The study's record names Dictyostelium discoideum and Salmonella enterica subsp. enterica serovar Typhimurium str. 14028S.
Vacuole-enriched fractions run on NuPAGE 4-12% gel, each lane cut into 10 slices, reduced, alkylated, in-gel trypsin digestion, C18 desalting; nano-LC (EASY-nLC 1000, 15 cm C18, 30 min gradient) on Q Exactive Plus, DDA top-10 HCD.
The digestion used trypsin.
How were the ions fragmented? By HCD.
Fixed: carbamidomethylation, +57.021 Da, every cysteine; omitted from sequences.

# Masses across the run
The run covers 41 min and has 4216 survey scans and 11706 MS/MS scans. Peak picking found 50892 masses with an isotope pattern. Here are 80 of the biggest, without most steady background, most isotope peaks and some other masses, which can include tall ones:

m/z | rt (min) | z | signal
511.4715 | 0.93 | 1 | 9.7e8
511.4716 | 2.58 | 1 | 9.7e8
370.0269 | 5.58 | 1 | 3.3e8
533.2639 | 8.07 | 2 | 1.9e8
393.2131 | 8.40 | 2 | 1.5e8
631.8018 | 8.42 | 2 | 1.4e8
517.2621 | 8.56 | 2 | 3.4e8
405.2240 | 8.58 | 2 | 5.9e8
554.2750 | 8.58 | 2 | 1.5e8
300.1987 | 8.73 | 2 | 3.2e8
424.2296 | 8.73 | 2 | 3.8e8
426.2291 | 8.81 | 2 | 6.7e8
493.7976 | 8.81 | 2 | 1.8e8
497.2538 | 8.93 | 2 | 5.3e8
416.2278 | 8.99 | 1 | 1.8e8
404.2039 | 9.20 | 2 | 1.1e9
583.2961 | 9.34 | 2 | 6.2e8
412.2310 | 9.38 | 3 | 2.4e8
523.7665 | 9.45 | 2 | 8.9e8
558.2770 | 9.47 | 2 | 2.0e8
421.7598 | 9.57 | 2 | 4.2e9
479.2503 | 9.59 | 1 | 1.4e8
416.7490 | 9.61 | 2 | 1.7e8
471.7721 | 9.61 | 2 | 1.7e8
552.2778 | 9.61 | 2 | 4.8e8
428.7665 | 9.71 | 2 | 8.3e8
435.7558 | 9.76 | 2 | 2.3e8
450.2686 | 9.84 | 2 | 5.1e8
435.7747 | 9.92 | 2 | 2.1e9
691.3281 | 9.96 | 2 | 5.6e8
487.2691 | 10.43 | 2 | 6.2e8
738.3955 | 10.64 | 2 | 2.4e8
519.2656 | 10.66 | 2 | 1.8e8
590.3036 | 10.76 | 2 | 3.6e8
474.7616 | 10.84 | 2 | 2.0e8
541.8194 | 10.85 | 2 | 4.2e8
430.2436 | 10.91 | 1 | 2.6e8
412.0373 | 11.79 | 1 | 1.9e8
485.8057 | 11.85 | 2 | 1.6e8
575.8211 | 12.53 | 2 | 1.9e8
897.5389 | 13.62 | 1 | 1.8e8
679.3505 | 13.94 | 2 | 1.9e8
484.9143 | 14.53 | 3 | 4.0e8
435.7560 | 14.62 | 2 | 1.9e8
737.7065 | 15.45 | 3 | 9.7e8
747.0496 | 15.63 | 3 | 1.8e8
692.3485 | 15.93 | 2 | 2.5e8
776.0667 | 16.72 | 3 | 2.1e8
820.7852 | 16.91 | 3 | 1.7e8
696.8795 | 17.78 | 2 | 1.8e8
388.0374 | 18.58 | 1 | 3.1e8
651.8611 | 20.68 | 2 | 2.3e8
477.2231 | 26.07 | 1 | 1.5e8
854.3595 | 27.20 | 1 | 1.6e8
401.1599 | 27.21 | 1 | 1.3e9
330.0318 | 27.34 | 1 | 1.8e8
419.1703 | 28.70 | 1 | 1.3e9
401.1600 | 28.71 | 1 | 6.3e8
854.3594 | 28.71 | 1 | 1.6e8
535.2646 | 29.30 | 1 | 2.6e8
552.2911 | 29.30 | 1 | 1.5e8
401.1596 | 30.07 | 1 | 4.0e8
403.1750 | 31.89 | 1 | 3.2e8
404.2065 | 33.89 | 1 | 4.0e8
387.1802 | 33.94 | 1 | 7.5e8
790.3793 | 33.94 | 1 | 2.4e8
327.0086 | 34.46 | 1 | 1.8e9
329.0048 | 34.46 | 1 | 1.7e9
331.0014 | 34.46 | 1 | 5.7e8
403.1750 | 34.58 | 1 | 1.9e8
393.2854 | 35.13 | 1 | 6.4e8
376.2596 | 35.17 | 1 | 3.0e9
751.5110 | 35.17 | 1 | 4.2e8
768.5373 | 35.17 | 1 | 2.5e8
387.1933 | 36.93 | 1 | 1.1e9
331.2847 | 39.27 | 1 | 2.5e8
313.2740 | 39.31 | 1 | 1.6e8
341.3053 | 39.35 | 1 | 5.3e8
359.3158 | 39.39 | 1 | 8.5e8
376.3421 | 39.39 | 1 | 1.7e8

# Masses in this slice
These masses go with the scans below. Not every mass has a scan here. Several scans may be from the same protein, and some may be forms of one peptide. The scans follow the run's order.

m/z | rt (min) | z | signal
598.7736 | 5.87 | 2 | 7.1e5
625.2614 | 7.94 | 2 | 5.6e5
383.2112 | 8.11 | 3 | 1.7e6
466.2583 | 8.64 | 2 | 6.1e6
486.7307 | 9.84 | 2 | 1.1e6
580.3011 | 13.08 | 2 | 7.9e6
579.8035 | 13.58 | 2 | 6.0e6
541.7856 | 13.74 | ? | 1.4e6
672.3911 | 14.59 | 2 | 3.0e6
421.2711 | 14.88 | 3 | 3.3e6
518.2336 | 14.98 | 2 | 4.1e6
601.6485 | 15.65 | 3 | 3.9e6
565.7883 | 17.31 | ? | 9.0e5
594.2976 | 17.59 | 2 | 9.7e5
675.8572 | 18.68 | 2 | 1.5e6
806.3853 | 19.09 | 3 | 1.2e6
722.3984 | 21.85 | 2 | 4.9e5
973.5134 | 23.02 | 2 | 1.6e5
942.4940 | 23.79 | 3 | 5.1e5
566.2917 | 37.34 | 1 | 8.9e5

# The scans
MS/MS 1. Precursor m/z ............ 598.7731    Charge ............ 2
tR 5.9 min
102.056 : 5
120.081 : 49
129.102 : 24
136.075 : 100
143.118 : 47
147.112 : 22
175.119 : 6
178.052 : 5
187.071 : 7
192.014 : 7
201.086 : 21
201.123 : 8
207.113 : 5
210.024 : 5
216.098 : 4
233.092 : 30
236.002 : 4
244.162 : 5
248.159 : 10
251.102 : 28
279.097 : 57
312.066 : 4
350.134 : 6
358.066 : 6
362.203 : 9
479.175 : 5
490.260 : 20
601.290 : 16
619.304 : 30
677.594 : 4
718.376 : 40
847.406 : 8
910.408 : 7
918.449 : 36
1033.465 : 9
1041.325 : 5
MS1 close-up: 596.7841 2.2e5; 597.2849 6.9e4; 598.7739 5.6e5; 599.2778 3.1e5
Matches: {"YDAEVEQNTK": "confident"}
Peak labels: {"102.056": "imm(E)", "129.102": "y1-18", "136.075": "imm(Y)", "147.112": "y1", "187.071": "int(DA)", "201.086": "int(AE)", "216.098": "int(NT)", "248.159": "y2", "251.102": "a2", "279.097": "b2", "350.134": "b3", "362.203": "y3", "479.175": "b4", "490.260": "y4", "601.290": "y5-18", "619.304": "y5", "718.376": "y6", "847.406": "y7", "918.449": "y8", "1033.465": "y9"}

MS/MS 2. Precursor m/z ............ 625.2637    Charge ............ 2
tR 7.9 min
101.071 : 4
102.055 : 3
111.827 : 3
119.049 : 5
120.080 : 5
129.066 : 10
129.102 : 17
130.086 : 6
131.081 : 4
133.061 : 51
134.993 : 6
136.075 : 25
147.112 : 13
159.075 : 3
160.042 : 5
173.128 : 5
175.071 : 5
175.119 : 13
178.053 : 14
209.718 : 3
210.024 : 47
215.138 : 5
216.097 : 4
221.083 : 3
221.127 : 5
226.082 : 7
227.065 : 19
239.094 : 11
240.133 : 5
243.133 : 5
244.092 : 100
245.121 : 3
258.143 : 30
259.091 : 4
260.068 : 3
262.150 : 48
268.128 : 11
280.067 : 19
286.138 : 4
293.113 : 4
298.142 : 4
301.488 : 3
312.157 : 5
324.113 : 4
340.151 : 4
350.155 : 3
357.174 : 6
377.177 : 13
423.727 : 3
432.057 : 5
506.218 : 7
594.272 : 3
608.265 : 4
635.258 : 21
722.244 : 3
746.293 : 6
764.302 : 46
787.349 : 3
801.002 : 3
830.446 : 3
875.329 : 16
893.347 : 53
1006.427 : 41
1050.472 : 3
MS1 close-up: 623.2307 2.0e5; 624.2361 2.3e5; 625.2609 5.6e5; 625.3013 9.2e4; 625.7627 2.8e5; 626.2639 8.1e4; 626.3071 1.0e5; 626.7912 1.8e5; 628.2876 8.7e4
Matches: {"DQLEEEEDSR": "confident"}
Peak labels: {"101.071": "imm(Q)", "102.055": "imm(E)", "175.119": "y1", "215.138": "int(LE-28)", "216.097": "a2", "226.082": "b2-18", "227.065": "b2-17", "243.133": "int(LE)", "244.092": "b2", "245.121": "y2-17", "259.091": "int(EE)", "262.150": "y2", "340.151": "b3-17", "357.174": "b3", "377.177": "y3", "506.218": "y4", "635.258": "y5", "746.293": "y6-18", "764.302": "y6", "875.329": "y7-18", "893.347": "y7", "1006.427": "y8"}

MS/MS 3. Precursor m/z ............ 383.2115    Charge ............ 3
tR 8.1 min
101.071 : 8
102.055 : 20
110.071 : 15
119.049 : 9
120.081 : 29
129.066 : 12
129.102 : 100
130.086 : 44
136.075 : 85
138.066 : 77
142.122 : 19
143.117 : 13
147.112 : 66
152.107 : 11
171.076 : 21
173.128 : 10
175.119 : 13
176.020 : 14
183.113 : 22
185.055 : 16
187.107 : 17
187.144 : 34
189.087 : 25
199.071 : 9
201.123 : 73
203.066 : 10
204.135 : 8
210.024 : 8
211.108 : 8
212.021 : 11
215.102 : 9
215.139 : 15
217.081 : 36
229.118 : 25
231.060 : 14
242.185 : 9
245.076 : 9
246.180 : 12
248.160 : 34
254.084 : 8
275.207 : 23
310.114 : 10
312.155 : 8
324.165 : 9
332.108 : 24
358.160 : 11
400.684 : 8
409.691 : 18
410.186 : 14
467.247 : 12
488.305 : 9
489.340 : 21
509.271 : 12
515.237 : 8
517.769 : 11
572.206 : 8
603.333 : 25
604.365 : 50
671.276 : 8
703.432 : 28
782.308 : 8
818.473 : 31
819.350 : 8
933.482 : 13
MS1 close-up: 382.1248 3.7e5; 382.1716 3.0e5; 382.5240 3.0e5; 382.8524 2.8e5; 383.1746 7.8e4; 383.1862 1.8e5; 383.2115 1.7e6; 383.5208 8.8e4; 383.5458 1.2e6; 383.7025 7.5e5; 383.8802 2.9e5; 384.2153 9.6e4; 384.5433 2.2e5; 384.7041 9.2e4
Matches: {"LTDDVDTLKK": "confident"}
Peak labels: {"129.102": "y1-18", "130.086": "y1-17", "147.112": "y1", "187.144": "a2", "215.139": "b2", "275.207": "y2", "312.155": "b3-18", "332.108": "int(TDD)", "467.247": "y8(2+)", "489.340": "y4", "517.769": "y9(2+)", "604.365": "y5", "703.432": "y6", "933.482": "y8"}

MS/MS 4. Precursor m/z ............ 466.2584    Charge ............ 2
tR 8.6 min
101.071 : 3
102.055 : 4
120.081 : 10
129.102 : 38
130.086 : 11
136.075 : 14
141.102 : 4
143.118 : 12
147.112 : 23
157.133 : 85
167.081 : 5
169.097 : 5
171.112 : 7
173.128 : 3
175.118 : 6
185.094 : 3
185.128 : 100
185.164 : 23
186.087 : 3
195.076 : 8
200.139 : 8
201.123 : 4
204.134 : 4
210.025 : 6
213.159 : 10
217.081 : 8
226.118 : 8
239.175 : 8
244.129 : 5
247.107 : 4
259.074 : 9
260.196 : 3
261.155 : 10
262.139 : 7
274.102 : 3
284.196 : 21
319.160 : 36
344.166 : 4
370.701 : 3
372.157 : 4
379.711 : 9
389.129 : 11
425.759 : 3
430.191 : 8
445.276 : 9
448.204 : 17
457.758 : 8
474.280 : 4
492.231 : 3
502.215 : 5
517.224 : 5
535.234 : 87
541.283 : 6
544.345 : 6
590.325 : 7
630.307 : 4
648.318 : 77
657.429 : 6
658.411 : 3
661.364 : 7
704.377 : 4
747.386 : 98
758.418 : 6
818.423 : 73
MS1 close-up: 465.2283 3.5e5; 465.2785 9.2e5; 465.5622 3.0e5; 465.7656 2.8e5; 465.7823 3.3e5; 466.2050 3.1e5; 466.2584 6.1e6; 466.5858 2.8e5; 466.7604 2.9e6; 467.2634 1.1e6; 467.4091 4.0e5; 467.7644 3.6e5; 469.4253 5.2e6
Matches: {"IAVISEGDK": "confident"}
Peak labels: {"102.055": "imm(E)", "129.102": "y1-18", "130.086": "y1-17", "143.118": "int(AV-28)", "147.112": "y1", "157.133": "a2", "171.112": "int(AV)", "173.128": "int(IS-28)", "185.128": "b2", "185.164": "int(VI-28)", "201.123": "int(IS)", "213.159": "int(VI)", "217.081": "int(SE)", "244.129": "y2-18", "262.139": "y2", "274.102": "int(SEG)", "284.196": "b3", "319.160": "y3", "389.129": "int(SEGD)", "430.191": "y4-18", "448.204": "y4", "517.224": "y5-18", "535.234": "y5", "630.307": "y6-18", "648.318": "y6", "747.386": "y7", "818.423": "y8"}

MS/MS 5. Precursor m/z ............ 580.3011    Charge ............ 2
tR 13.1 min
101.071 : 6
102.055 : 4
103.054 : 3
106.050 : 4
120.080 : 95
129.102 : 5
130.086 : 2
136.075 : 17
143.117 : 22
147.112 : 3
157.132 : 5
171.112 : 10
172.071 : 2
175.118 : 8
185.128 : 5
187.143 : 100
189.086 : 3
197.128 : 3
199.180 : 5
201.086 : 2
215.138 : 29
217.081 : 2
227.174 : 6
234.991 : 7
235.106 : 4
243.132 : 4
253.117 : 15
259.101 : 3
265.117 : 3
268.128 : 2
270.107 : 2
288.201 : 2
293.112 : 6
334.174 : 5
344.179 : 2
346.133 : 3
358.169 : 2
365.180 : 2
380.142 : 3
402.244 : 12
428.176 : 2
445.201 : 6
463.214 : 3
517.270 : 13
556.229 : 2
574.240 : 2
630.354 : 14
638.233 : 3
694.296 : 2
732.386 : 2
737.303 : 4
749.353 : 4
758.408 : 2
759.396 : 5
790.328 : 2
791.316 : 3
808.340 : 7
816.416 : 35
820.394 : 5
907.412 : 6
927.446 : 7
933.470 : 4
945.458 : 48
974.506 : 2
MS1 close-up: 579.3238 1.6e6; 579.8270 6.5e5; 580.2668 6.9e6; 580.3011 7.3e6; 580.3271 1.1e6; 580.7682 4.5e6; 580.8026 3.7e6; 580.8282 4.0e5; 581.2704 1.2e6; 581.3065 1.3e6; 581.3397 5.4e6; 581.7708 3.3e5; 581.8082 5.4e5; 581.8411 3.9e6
Matches: {"TLEGEIDNLR": "confident"}
Peak labels: {"102.055": "imm(E)", "175.118": "y1", "187.143": "a2", "197.128": "b2-18", "215.138": "b2", "243.132": "int(LE)", "288.201": "y2", "344.179": "b3", "402.244": "y3", "517.270": "y4", "630.354": "y5", "759.396": "y6", "816.416": "y7", "927.446": "y8-18", "945.458": "y8"}

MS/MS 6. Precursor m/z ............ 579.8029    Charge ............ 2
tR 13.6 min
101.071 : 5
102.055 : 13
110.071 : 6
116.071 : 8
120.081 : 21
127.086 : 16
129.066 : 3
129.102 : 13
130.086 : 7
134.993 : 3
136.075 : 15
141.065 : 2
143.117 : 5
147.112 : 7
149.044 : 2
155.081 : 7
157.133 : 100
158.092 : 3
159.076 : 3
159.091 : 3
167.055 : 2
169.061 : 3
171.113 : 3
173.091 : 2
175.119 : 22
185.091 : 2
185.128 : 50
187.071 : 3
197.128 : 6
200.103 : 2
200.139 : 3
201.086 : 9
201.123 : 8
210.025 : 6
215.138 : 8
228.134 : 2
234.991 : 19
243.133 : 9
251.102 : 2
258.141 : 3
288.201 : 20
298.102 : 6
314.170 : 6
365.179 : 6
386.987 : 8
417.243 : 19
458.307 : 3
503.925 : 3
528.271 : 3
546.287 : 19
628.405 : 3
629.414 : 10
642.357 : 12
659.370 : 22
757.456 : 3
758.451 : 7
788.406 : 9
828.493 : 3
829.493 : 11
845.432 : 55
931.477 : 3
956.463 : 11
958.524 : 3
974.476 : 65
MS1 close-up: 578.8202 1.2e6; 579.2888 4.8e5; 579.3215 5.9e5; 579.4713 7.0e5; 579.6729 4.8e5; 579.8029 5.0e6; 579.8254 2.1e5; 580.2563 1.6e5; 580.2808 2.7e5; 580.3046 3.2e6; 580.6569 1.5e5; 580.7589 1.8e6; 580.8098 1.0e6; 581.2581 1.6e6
Matches: {"ALEGELEELR": "confident"}
Peak labels: {"102.055": "imm(E)", "157.133": "a2", "158.092": "y1-17", "159.076": "int(EG-28)", "169.061": "int(EG-18)", "175.119": "y1", "185.128": "b2", "187.071": "int(EG)", "215.138": "int(LE-28)", "243.133": "int(LE)", "288.201": "y2", "314.170": "b3", "417.243": "y3", "528.271": "y4-18", "546.287": "y4", "659.370": "y5", "788.406": "y6", "845.432": "y7", "956.463": "y8-18", "974.476": "y8"}

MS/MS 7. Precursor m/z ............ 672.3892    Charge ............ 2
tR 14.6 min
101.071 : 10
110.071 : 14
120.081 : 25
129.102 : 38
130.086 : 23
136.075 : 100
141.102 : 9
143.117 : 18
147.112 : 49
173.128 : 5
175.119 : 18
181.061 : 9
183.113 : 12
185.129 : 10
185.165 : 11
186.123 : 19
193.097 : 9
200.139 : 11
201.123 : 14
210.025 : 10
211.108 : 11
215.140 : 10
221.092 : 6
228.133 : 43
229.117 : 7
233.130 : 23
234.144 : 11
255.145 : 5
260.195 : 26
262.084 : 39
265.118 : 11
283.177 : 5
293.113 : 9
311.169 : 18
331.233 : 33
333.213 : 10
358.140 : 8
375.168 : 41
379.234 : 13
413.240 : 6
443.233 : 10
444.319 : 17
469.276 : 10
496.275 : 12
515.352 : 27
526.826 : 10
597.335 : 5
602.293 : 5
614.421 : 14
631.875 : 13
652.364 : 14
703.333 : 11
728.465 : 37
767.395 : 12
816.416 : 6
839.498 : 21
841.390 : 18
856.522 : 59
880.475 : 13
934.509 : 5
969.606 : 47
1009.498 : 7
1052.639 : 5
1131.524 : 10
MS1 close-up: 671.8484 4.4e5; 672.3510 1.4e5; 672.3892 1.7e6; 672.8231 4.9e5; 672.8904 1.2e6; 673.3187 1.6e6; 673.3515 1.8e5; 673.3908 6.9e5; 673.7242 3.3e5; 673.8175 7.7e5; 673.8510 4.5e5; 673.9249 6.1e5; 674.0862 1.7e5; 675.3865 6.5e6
Matches: {"INM(+15.99)IQNVALALK": "confident"}
Peak labels: {"101.071": "imm(Q)", "129.102": "y1-18", "130.086": "y1-17", "147.112": "y1", "185.129": "int(AL)", "200.139": "a2", "211.108": "b2-17", "228.133": "b2", "260.195": "y2", "262.084": "int(NM(+15.99))", "311.169": "b3-64", "331.233": "y3", "358.140": "b3-17", "375.168": "b3", "444.319": "y4", "515.352": "y5", "614.421": "y6", "728.465": "y7", "839.498": "y8-17", "856.522": "y8", "969.606": "y9", "1052.639": "y10-64"}

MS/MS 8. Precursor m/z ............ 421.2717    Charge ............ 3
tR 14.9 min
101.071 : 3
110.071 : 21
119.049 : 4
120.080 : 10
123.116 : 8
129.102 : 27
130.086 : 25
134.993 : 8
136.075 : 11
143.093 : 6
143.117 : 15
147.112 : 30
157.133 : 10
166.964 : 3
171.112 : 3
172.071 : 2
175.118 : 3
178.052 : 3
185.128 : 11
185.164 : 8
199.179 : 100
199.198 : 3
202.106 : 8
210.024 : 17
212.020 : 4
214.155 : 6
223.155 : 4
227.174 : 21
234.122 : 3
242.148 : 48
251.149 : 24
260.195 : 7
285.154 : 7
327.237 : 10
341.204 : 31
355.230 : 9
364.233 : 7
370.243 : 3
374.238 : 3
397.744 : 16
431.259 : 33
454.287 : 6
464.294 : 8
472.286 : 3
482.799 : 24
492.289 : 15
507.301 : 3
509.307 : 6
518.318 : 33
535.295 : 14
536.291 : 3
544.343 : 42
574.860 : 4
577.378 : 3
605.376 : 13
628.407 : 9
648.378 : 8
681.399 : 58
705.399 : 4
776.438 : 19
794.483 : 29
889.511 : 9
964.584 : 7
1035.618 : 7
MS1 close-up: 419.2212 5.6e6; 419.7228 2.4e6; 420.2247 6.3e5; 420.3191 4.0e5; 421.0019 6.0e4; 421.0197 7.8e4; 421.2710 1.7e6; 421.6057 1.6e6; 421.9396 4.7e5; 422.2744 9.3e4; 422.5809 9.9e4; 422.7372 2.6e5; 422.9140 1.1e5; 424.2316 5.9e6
Matches: {"IIAGILHLGNIK": "confident"}
Peak labels: {"110.071": "imm(H)", "129.102": "y1-18", "130.086": "y1-17", "143.117": "int(GI-28)", "147.112": "y1", "157.133": "int(IA-28)", "171.112": "int(GI)", "172.071": "int(GN)", "185.128": "int(IA)", "199.179": "a2", "223.155": "int(LH-28)", "227.174": "b2", "242.148": "int(IAG)", "251.149": "int(LH)", "260.195": "y2", "285.154": "int(LGN)", "327.237": "a4", "341.204": "y6(2+)", "355.230": "b4", "364.233": "int(ILH)", "374.238": "y3", "397.744": "y7(2+)", "431.259": "y4", "454.287": "y8(2+)", "482.799": "y9(2+)", "518.318": "y10(2+)", "544.343": "y5", "574.860": "y11(2+)", "681.399": "y6", "794.483": "y7", "964.584": "y9", "1035.618": "y10"}

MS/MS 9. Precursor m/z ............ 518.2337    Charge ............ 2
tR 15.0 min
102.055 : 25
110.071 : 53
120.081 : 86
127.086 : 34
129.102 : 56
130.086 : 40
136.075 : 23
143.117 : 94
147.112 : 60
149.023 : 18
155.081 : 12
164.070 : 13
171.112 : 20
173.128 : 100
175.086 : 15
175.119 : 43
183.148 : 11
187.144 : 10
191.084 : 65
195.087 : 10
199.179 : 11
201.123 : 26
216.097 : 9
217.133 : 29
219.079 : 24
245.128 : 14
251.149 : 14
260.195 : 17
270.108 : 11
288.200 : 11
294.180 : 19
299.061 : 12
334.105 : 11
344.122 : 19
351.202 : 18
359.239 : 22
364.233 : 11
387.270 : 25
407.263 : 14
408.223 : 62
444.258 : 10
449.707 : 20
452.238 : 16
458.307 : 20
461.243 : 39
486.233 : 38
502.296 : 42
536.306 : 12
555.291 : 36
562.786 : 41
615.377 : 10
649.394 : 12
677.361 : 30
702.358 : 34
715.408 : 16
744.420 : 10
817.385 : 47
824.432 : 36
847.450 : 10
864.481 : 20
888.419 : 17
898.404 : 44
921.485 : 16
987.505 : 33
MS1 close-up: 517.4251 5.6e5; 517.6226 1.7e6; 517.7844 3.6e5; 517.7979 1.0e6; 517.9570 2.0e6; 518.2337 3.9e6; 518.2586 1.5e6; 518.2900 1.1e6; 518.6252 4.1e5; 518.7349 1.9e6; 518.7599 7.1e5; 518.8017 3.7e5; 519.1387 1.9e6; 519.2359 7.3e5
Matches: {"M(+15.99)ADFFGGFK": "confident"}
Peak labels: {"120.081": "imm(F)", "129.102": "y1-18", "130.086": "y1-17", "147.112": "y1", "155.081": "b2-64", "191.084": "a2", "219.079": "b2", "270.108": "b3-64", "294.180": "y2", "334.105": "b3", "351.202": "y3", "408.223": "y4", "486.233": "prec-64(2+)", "555.291": "y5", "702.358": "y6", "817.385": "y7", "888.419": "y8"}
Apparently also in the isolation window: SLIIHGADEIDIVR (3+), giving y1 175.119, b2 201.123, y3 387.270, y4 502.296, y5 615.377, y6 744.420, y9 987.505

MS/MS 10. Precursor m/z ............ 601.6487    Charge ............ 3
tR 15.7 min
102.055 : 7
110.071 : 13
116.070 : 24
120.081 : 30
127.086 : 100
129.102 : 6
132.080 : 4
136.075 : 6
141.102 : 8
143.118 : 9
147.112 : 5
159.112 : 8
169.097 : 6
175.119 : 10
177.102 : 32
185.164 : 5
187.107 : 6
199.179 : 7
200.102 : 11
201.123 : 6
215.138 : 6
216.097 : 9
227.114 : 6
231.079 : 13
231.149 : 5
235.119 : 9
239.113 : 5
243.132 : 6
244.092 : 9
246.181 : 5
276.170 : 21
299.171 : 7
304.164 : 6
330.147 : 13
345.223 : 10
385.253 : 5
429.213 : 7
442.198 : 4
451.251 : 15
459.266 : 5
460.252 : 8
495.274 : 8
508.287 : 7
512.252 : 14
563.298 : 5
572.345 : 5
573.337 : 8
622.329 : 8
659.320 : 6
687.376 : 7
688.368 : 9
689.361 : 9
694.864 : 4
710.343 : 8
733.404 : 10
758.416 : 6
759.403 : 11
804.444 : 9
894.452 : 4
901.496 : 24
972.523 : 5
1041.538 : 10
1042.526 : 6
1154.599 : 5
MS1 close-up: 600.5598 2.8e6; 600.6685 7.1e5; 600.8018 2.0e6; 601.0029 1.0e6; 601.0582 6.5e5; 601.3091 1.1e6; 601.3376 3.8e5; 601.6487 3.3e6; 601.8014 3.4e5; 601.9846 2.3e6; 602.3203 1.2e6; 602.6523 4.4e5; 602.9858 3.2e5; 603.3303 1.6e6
Matches: {"NEVAPHIFAISDVAYR selected as M+1": "leaning"}
Peak labels: {"102.055": "imm(E)", "110.071": "imm(H)", "120.081": "imm(F)", "136.075": "imm(Y)", "175.119": "y1", "216.097": "a2", "244.092": "b2", "508.287": "y4", "563.298": "y15(3+)", "694.864": "y12(2+)", "710.343": "y6", "894.452": "y8", "1041.538": "y9", "1154.599": "y10"}

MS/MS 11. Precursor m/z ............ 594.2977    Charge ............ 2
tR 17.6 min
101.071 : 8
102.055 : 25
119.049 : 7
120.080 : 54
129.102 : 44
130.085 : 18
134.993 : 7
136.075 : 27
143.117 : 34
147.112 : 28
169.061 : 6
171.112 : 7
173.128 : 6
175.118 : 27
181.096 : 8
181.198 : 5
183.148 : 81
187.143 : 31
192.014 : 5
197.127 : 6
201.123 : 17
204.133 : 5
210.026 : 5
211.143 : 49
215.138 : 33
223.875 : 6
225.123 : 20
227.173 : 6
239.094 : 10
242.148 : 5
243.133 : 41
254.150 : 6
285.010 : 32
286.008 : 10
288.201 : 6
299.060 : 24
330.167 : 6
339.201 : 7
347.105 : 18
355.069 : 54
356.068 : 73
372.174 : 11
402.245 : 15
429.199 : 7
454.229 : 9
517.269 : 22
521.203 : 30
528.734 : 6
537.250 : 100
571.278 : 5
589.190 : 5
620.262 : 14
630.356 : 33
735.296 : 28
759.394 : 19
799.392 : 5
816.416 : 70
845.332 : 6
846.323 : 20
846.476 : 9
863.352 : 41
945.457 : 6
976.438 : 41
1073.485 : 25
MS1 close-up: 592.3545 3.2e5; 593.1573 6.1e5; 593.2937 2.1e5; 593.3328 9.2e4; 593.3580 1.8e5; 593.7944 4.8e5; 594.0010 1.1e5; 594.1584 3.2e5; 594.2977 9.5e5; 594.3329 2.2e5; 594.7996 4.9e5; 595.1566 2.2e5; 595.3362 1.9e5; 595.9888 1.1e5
Relative to scan 5, the neutral mass is about 27.99 Da heavier. Shared peaks include scan 5's y1, y2, y3, y4, y5, y6, y7 and y8. Moved by the same mass: scan 5's b2 to 243.133, b3 to 372.174.
Matches: {"(+27.99)-TLEGEIDNLR": "fairly confident"}
Peak labels: {"102.055": "a1", "175.118": "y1", "215.138": "a2", "225.123": "b2-18", "243.133": "b2", "288.201": "y2", "372.174": "b3", "402.245": "y3", "429.199": "b4", "517.269": "y4", "630.356": "y5", "759.394": "y6", "799.392": "y7-17", "816.416": "y7", "945.457": "y8"}

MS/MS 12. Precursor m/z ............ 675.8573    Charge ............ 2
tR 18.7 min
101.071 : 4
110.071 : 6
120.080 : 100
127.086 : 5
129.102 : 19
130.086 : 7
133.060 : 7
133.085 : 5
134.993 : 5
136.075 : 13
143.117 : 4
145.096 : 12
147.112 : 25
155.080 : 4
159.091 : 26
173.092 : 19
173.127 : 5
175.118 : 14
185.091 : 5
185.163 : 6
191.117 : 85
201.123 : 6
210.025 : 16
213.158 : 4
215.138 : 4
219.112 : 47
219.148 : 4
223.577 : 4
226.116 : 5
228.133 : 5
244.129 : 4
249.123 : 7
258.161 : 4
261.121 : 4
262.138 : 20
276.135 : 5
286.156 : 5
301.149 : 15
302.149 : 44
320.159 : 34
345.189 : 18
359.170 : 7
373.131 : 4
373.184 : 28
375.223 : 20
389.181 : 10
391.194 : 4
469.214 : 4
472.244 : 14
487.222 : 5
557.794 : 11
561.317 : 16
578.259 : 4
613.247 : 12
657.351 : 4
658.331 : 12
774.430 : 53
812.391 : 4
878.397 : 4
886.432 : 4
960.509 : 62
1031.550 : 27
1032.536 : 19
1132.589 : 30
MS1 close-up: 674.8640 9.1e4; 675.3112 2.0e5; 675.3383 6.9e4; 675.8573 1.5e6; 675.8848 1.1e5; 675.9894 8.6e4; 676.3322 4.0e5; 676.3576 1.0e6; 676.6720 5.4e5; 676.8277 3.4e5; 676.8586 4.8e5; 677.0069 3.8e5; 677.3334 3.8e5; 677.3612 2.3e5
Matches: {"AFTAWVNSVLDK": "confident"}
Peak labels: {"120.080": "imm(F)", "129.102": "y1-18", "130.086": "y1-17", "145.096": "int(TA-28)", "147.112": "y1", "155.080": "int(TA-18)", "159.091": "imm(W)", "173.092": "int(TA)", "185.163": "int(VL-28)", "191.117": "a2", "213.158": "int(VL)", "219.112": "b2", "244.129": "y2-18", "249.123": "int(FT)", "262.138": "y2", "286.156": "int(WV)", "301.149": "int(VNS)", "302.149": "b3-18", "320.159": "b3", "359.170": "int(TAW)", "373.184": "b4-18", "375.223": "y3", "391.194": "b4", "472.244": "y8-17(2+)", "557.794": "y10-18(2+)", "561.317": "y5", "657.351": "y6-18", "658.331": "b6-18", "774.430": "y7", "960.509": "y8", "1031.550": "y9", "1132.589": "y10"}

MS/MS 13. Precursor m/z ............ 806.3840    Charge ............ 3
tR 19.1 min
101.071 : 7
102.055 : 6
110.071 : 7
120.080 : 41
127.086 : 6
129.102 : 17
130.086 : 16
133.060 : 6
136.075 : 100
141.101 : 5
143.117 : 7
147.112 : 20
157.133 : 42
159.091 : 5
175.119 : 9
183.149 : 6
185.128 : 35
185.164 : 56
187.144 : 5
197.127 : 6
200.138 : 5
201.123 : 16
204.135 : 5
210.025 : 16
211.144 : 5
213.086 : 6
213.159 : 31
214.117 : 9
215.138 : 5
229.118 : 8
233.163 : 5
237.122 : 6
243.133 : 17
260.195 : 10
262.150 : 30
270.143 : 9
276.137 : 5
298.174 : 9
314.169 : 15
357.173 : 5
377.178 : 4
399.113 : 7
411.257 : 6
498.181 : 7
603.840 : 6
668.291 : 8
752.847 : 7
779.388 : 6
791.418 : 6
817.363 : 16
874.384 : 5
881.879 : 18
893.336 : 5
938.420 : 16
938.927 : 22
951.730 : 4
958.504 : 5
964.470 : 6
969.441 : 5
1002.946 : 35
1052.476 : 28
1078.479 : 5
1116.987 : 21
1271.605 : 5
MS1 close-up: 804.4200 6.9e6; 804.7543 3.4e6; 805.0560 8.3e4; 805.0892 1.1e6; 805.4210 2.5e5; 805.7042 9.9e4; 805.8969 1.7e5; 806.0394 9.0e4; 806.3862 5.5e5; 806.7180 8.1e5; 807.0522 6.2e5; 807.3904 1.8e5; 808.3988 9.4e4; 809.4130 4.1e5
Compared with scan 2, the neutral mass is about 1167.62 Da heavier. The peaks in common include scan 2's y1, y2, y3 and y7.
Matches: {"ALEVELEEVRDQLEEEEDSR": "confident"}
Peak labels: {"101.071": "imm(Q)", "102.055": "imm(E)", "157.133": "a2", "175.119": "y1", "185.128": "b2", "262.150": "y2", "314.169": "b3", "357.173": "int(DQL)", "377.178": "y3", "752.847": "y12(2+)", "817.363": "y13(2+)", "881.879": "y14(2+)", "893.336": "y7", "938.420": "y15(2+)", "938.927": "y15(2+) 13C", "1002.946": "y16(2+)", "1052.476": "y17(2+)", "1078.479": "b18(2+)", "1116.987": "y18(2+)"}

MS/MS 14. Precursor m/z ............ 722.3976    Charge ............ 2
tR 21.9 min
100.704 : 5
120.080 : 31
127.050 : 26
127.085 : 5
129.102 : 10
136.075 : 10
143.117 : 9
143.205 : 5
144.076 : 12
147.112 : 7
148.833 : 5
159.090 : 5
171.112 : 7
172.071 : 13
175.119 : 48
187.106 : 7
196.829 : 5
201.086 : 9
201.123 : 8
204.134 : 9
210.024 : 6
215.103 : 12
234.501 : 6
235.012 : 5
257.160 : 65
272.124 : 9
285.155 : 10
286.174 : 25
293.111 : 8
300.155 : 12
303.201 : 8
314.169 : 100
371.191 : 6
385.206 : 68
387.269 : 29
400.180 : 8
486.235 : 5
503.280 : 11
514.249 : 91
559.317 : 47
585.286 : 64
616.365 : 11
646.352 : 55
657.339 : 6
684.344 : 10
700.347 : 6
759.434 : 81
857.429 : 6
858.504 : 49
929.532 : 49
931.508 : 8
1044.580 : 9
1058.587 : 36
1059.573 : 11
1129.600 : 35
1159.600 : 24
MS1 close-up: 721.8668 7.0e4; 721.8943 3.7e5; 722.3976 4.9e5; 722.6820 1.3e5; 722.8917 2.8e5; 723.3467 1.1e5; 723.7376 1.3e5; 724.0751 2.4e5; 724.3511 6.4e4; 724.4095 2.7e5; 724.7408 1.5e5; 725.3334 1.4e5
Matches: unassigned

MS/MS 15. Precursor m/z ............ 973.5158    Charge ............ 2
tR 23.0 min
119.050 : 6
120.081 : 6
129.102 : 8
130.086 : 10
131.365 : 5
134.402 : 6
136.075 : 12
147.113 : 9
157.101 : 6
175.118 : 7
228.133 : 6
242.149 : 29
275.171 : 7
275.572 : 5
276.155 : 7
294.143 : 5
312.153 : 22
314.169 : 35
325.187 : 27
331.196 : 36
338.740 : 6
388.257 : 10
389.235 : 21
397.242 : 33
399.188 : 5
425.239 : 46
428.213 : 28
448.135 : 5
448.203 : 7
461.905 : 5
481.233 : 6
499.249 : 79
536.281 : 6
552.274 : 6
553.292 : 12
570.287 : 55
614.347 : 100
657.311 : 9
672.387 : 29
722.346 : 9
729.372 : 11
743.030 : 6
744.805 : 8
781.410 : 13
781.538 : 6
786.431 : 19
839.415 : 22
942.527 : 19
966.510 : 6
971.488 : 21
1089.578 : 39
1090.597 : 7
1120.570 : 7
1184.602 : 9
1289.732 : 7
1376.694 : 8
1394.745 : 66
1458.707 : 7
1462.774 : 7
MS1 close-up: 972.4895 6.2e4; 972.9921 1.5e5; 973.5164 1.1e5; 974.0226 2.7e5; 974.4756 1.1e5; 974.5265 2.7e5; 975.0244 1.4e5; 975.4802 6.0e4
Matches: {"(+27.99)-TALNAASTVFGVNPSVLEK": "fairly confident"}
Peak labels: {"120.081": "imm(F)", "129.102": "y1-18", "130.086": "y1-17", "147.113": "y1", "228.133": "int(LN)", "276.155": "y2", "314.169": "b3", "389.235": "y3", "397.242": "int(PSVL)", "428.213": "b4", "481.233": "b5-18", "499.249": "b5", "552.274": "b6-18", "570.287": "b6", "657.311": "b7", "672.387": "y6", "786.431": "y7", "839.415": "b9-18", "942.527": "y9", "1089.578": "y10", "1289.732": "y12", "1458.707": "b15"}

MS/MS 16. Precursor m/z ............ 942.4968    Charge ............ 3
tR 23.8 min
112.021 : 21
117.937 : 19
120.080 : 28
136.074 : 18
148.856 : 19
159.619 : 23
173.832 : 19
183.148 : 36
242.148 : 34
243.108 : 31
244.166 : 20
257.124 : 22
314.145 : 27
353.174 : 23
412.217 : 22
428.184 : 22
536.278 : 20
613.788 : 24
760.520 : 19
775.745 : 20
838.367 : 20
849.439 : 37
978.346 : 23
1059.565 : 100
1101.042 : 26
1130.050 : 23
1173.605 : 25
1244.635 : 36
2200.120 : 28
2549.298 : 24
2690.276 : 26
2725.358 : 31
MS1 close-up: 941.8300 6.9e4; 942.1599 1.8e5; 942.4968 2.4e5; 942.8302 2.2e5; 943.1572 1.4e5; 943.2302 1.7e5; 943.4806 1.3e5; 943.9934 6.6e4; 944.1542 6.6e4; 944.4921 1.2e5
Matches: {"NQANGSGVLEQQILQANPILEAFGNAK selected as M+1": "fairly confident"}
Peak labels: {"120.080": "imm(F)", "243.108": "b2", "314.145": "b3", "428.184": "b4", "536.278": "y5", "849.439": "y8", "1059.565": "y10", "1173.605": "y11", "1244.635": "y12", "2200.120": "b21-18"}

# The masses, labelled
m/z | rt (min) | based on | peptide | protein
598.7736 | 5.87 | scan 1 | YDAEVEQNTK | mhcA
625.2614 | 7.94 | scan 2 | DQLEEEEDSR | mhcA
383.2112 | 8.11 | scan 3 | LTDDVDTLKK | mhcA
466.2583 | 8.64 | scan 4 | IAVISEGDK | ctxA
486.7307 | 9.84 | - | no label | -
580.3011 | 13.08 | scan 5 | TLEGEIDNLR | mhcA
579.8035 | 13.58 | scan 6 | ALEGELEELR | mhcA
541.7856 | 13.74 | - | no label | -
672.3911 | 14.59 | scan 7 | INM(+15.99)IQNVALALK | ctxA
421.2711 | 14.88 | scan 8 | IIAGILHLGNIK | mhcA
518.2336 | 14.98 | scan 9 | M(+15.99)ADFFGGFK | mhcA
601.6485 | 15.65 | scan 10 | NEVAPHIFAISDVAYR selected as M+1 (uncertain) | mhcA, if the peptide is right
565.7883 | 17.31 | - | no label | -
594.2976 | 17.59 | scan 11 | (+27.99)-TLEGEIDNLR | mhcA
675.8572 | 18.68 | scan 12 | AFTAWVNSVLDK | ctxA
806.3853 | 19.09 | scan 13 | ALEVELEEVRDQLEEEEDSR | mhcA
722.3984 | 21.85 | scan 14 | no label | -
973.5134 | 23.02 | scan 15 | (+27.99)-TALNAASTVFGVNPSVLEK | mhcA
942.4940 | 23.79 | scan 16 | NQANGSGVLEQQILQANPILEAFGNAK selected as M+1 | mhcA
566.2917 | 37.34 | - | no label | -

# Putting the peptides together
- Scans 1, 2, 3, 5, 6, 8, 9, 11, 13, 15 and 16: 10 peptides of Myosin-2 heavy chain (mhcA, P08799). These scans cover residues 203-229, 347-358, 373-391, 1703-1722, 1743-1752, 1760-1769, 1871-1880, 1899-1908 and 2107-2115 of its 2116 residues. Scan 10 may belong here too.
- Scans 4, 7 and 12: 3 peptides of Cortexillin-1 (ctxA, Q54HG2). These scans cover residues 13-24, 66-77 and 116-124 of its 444 residues.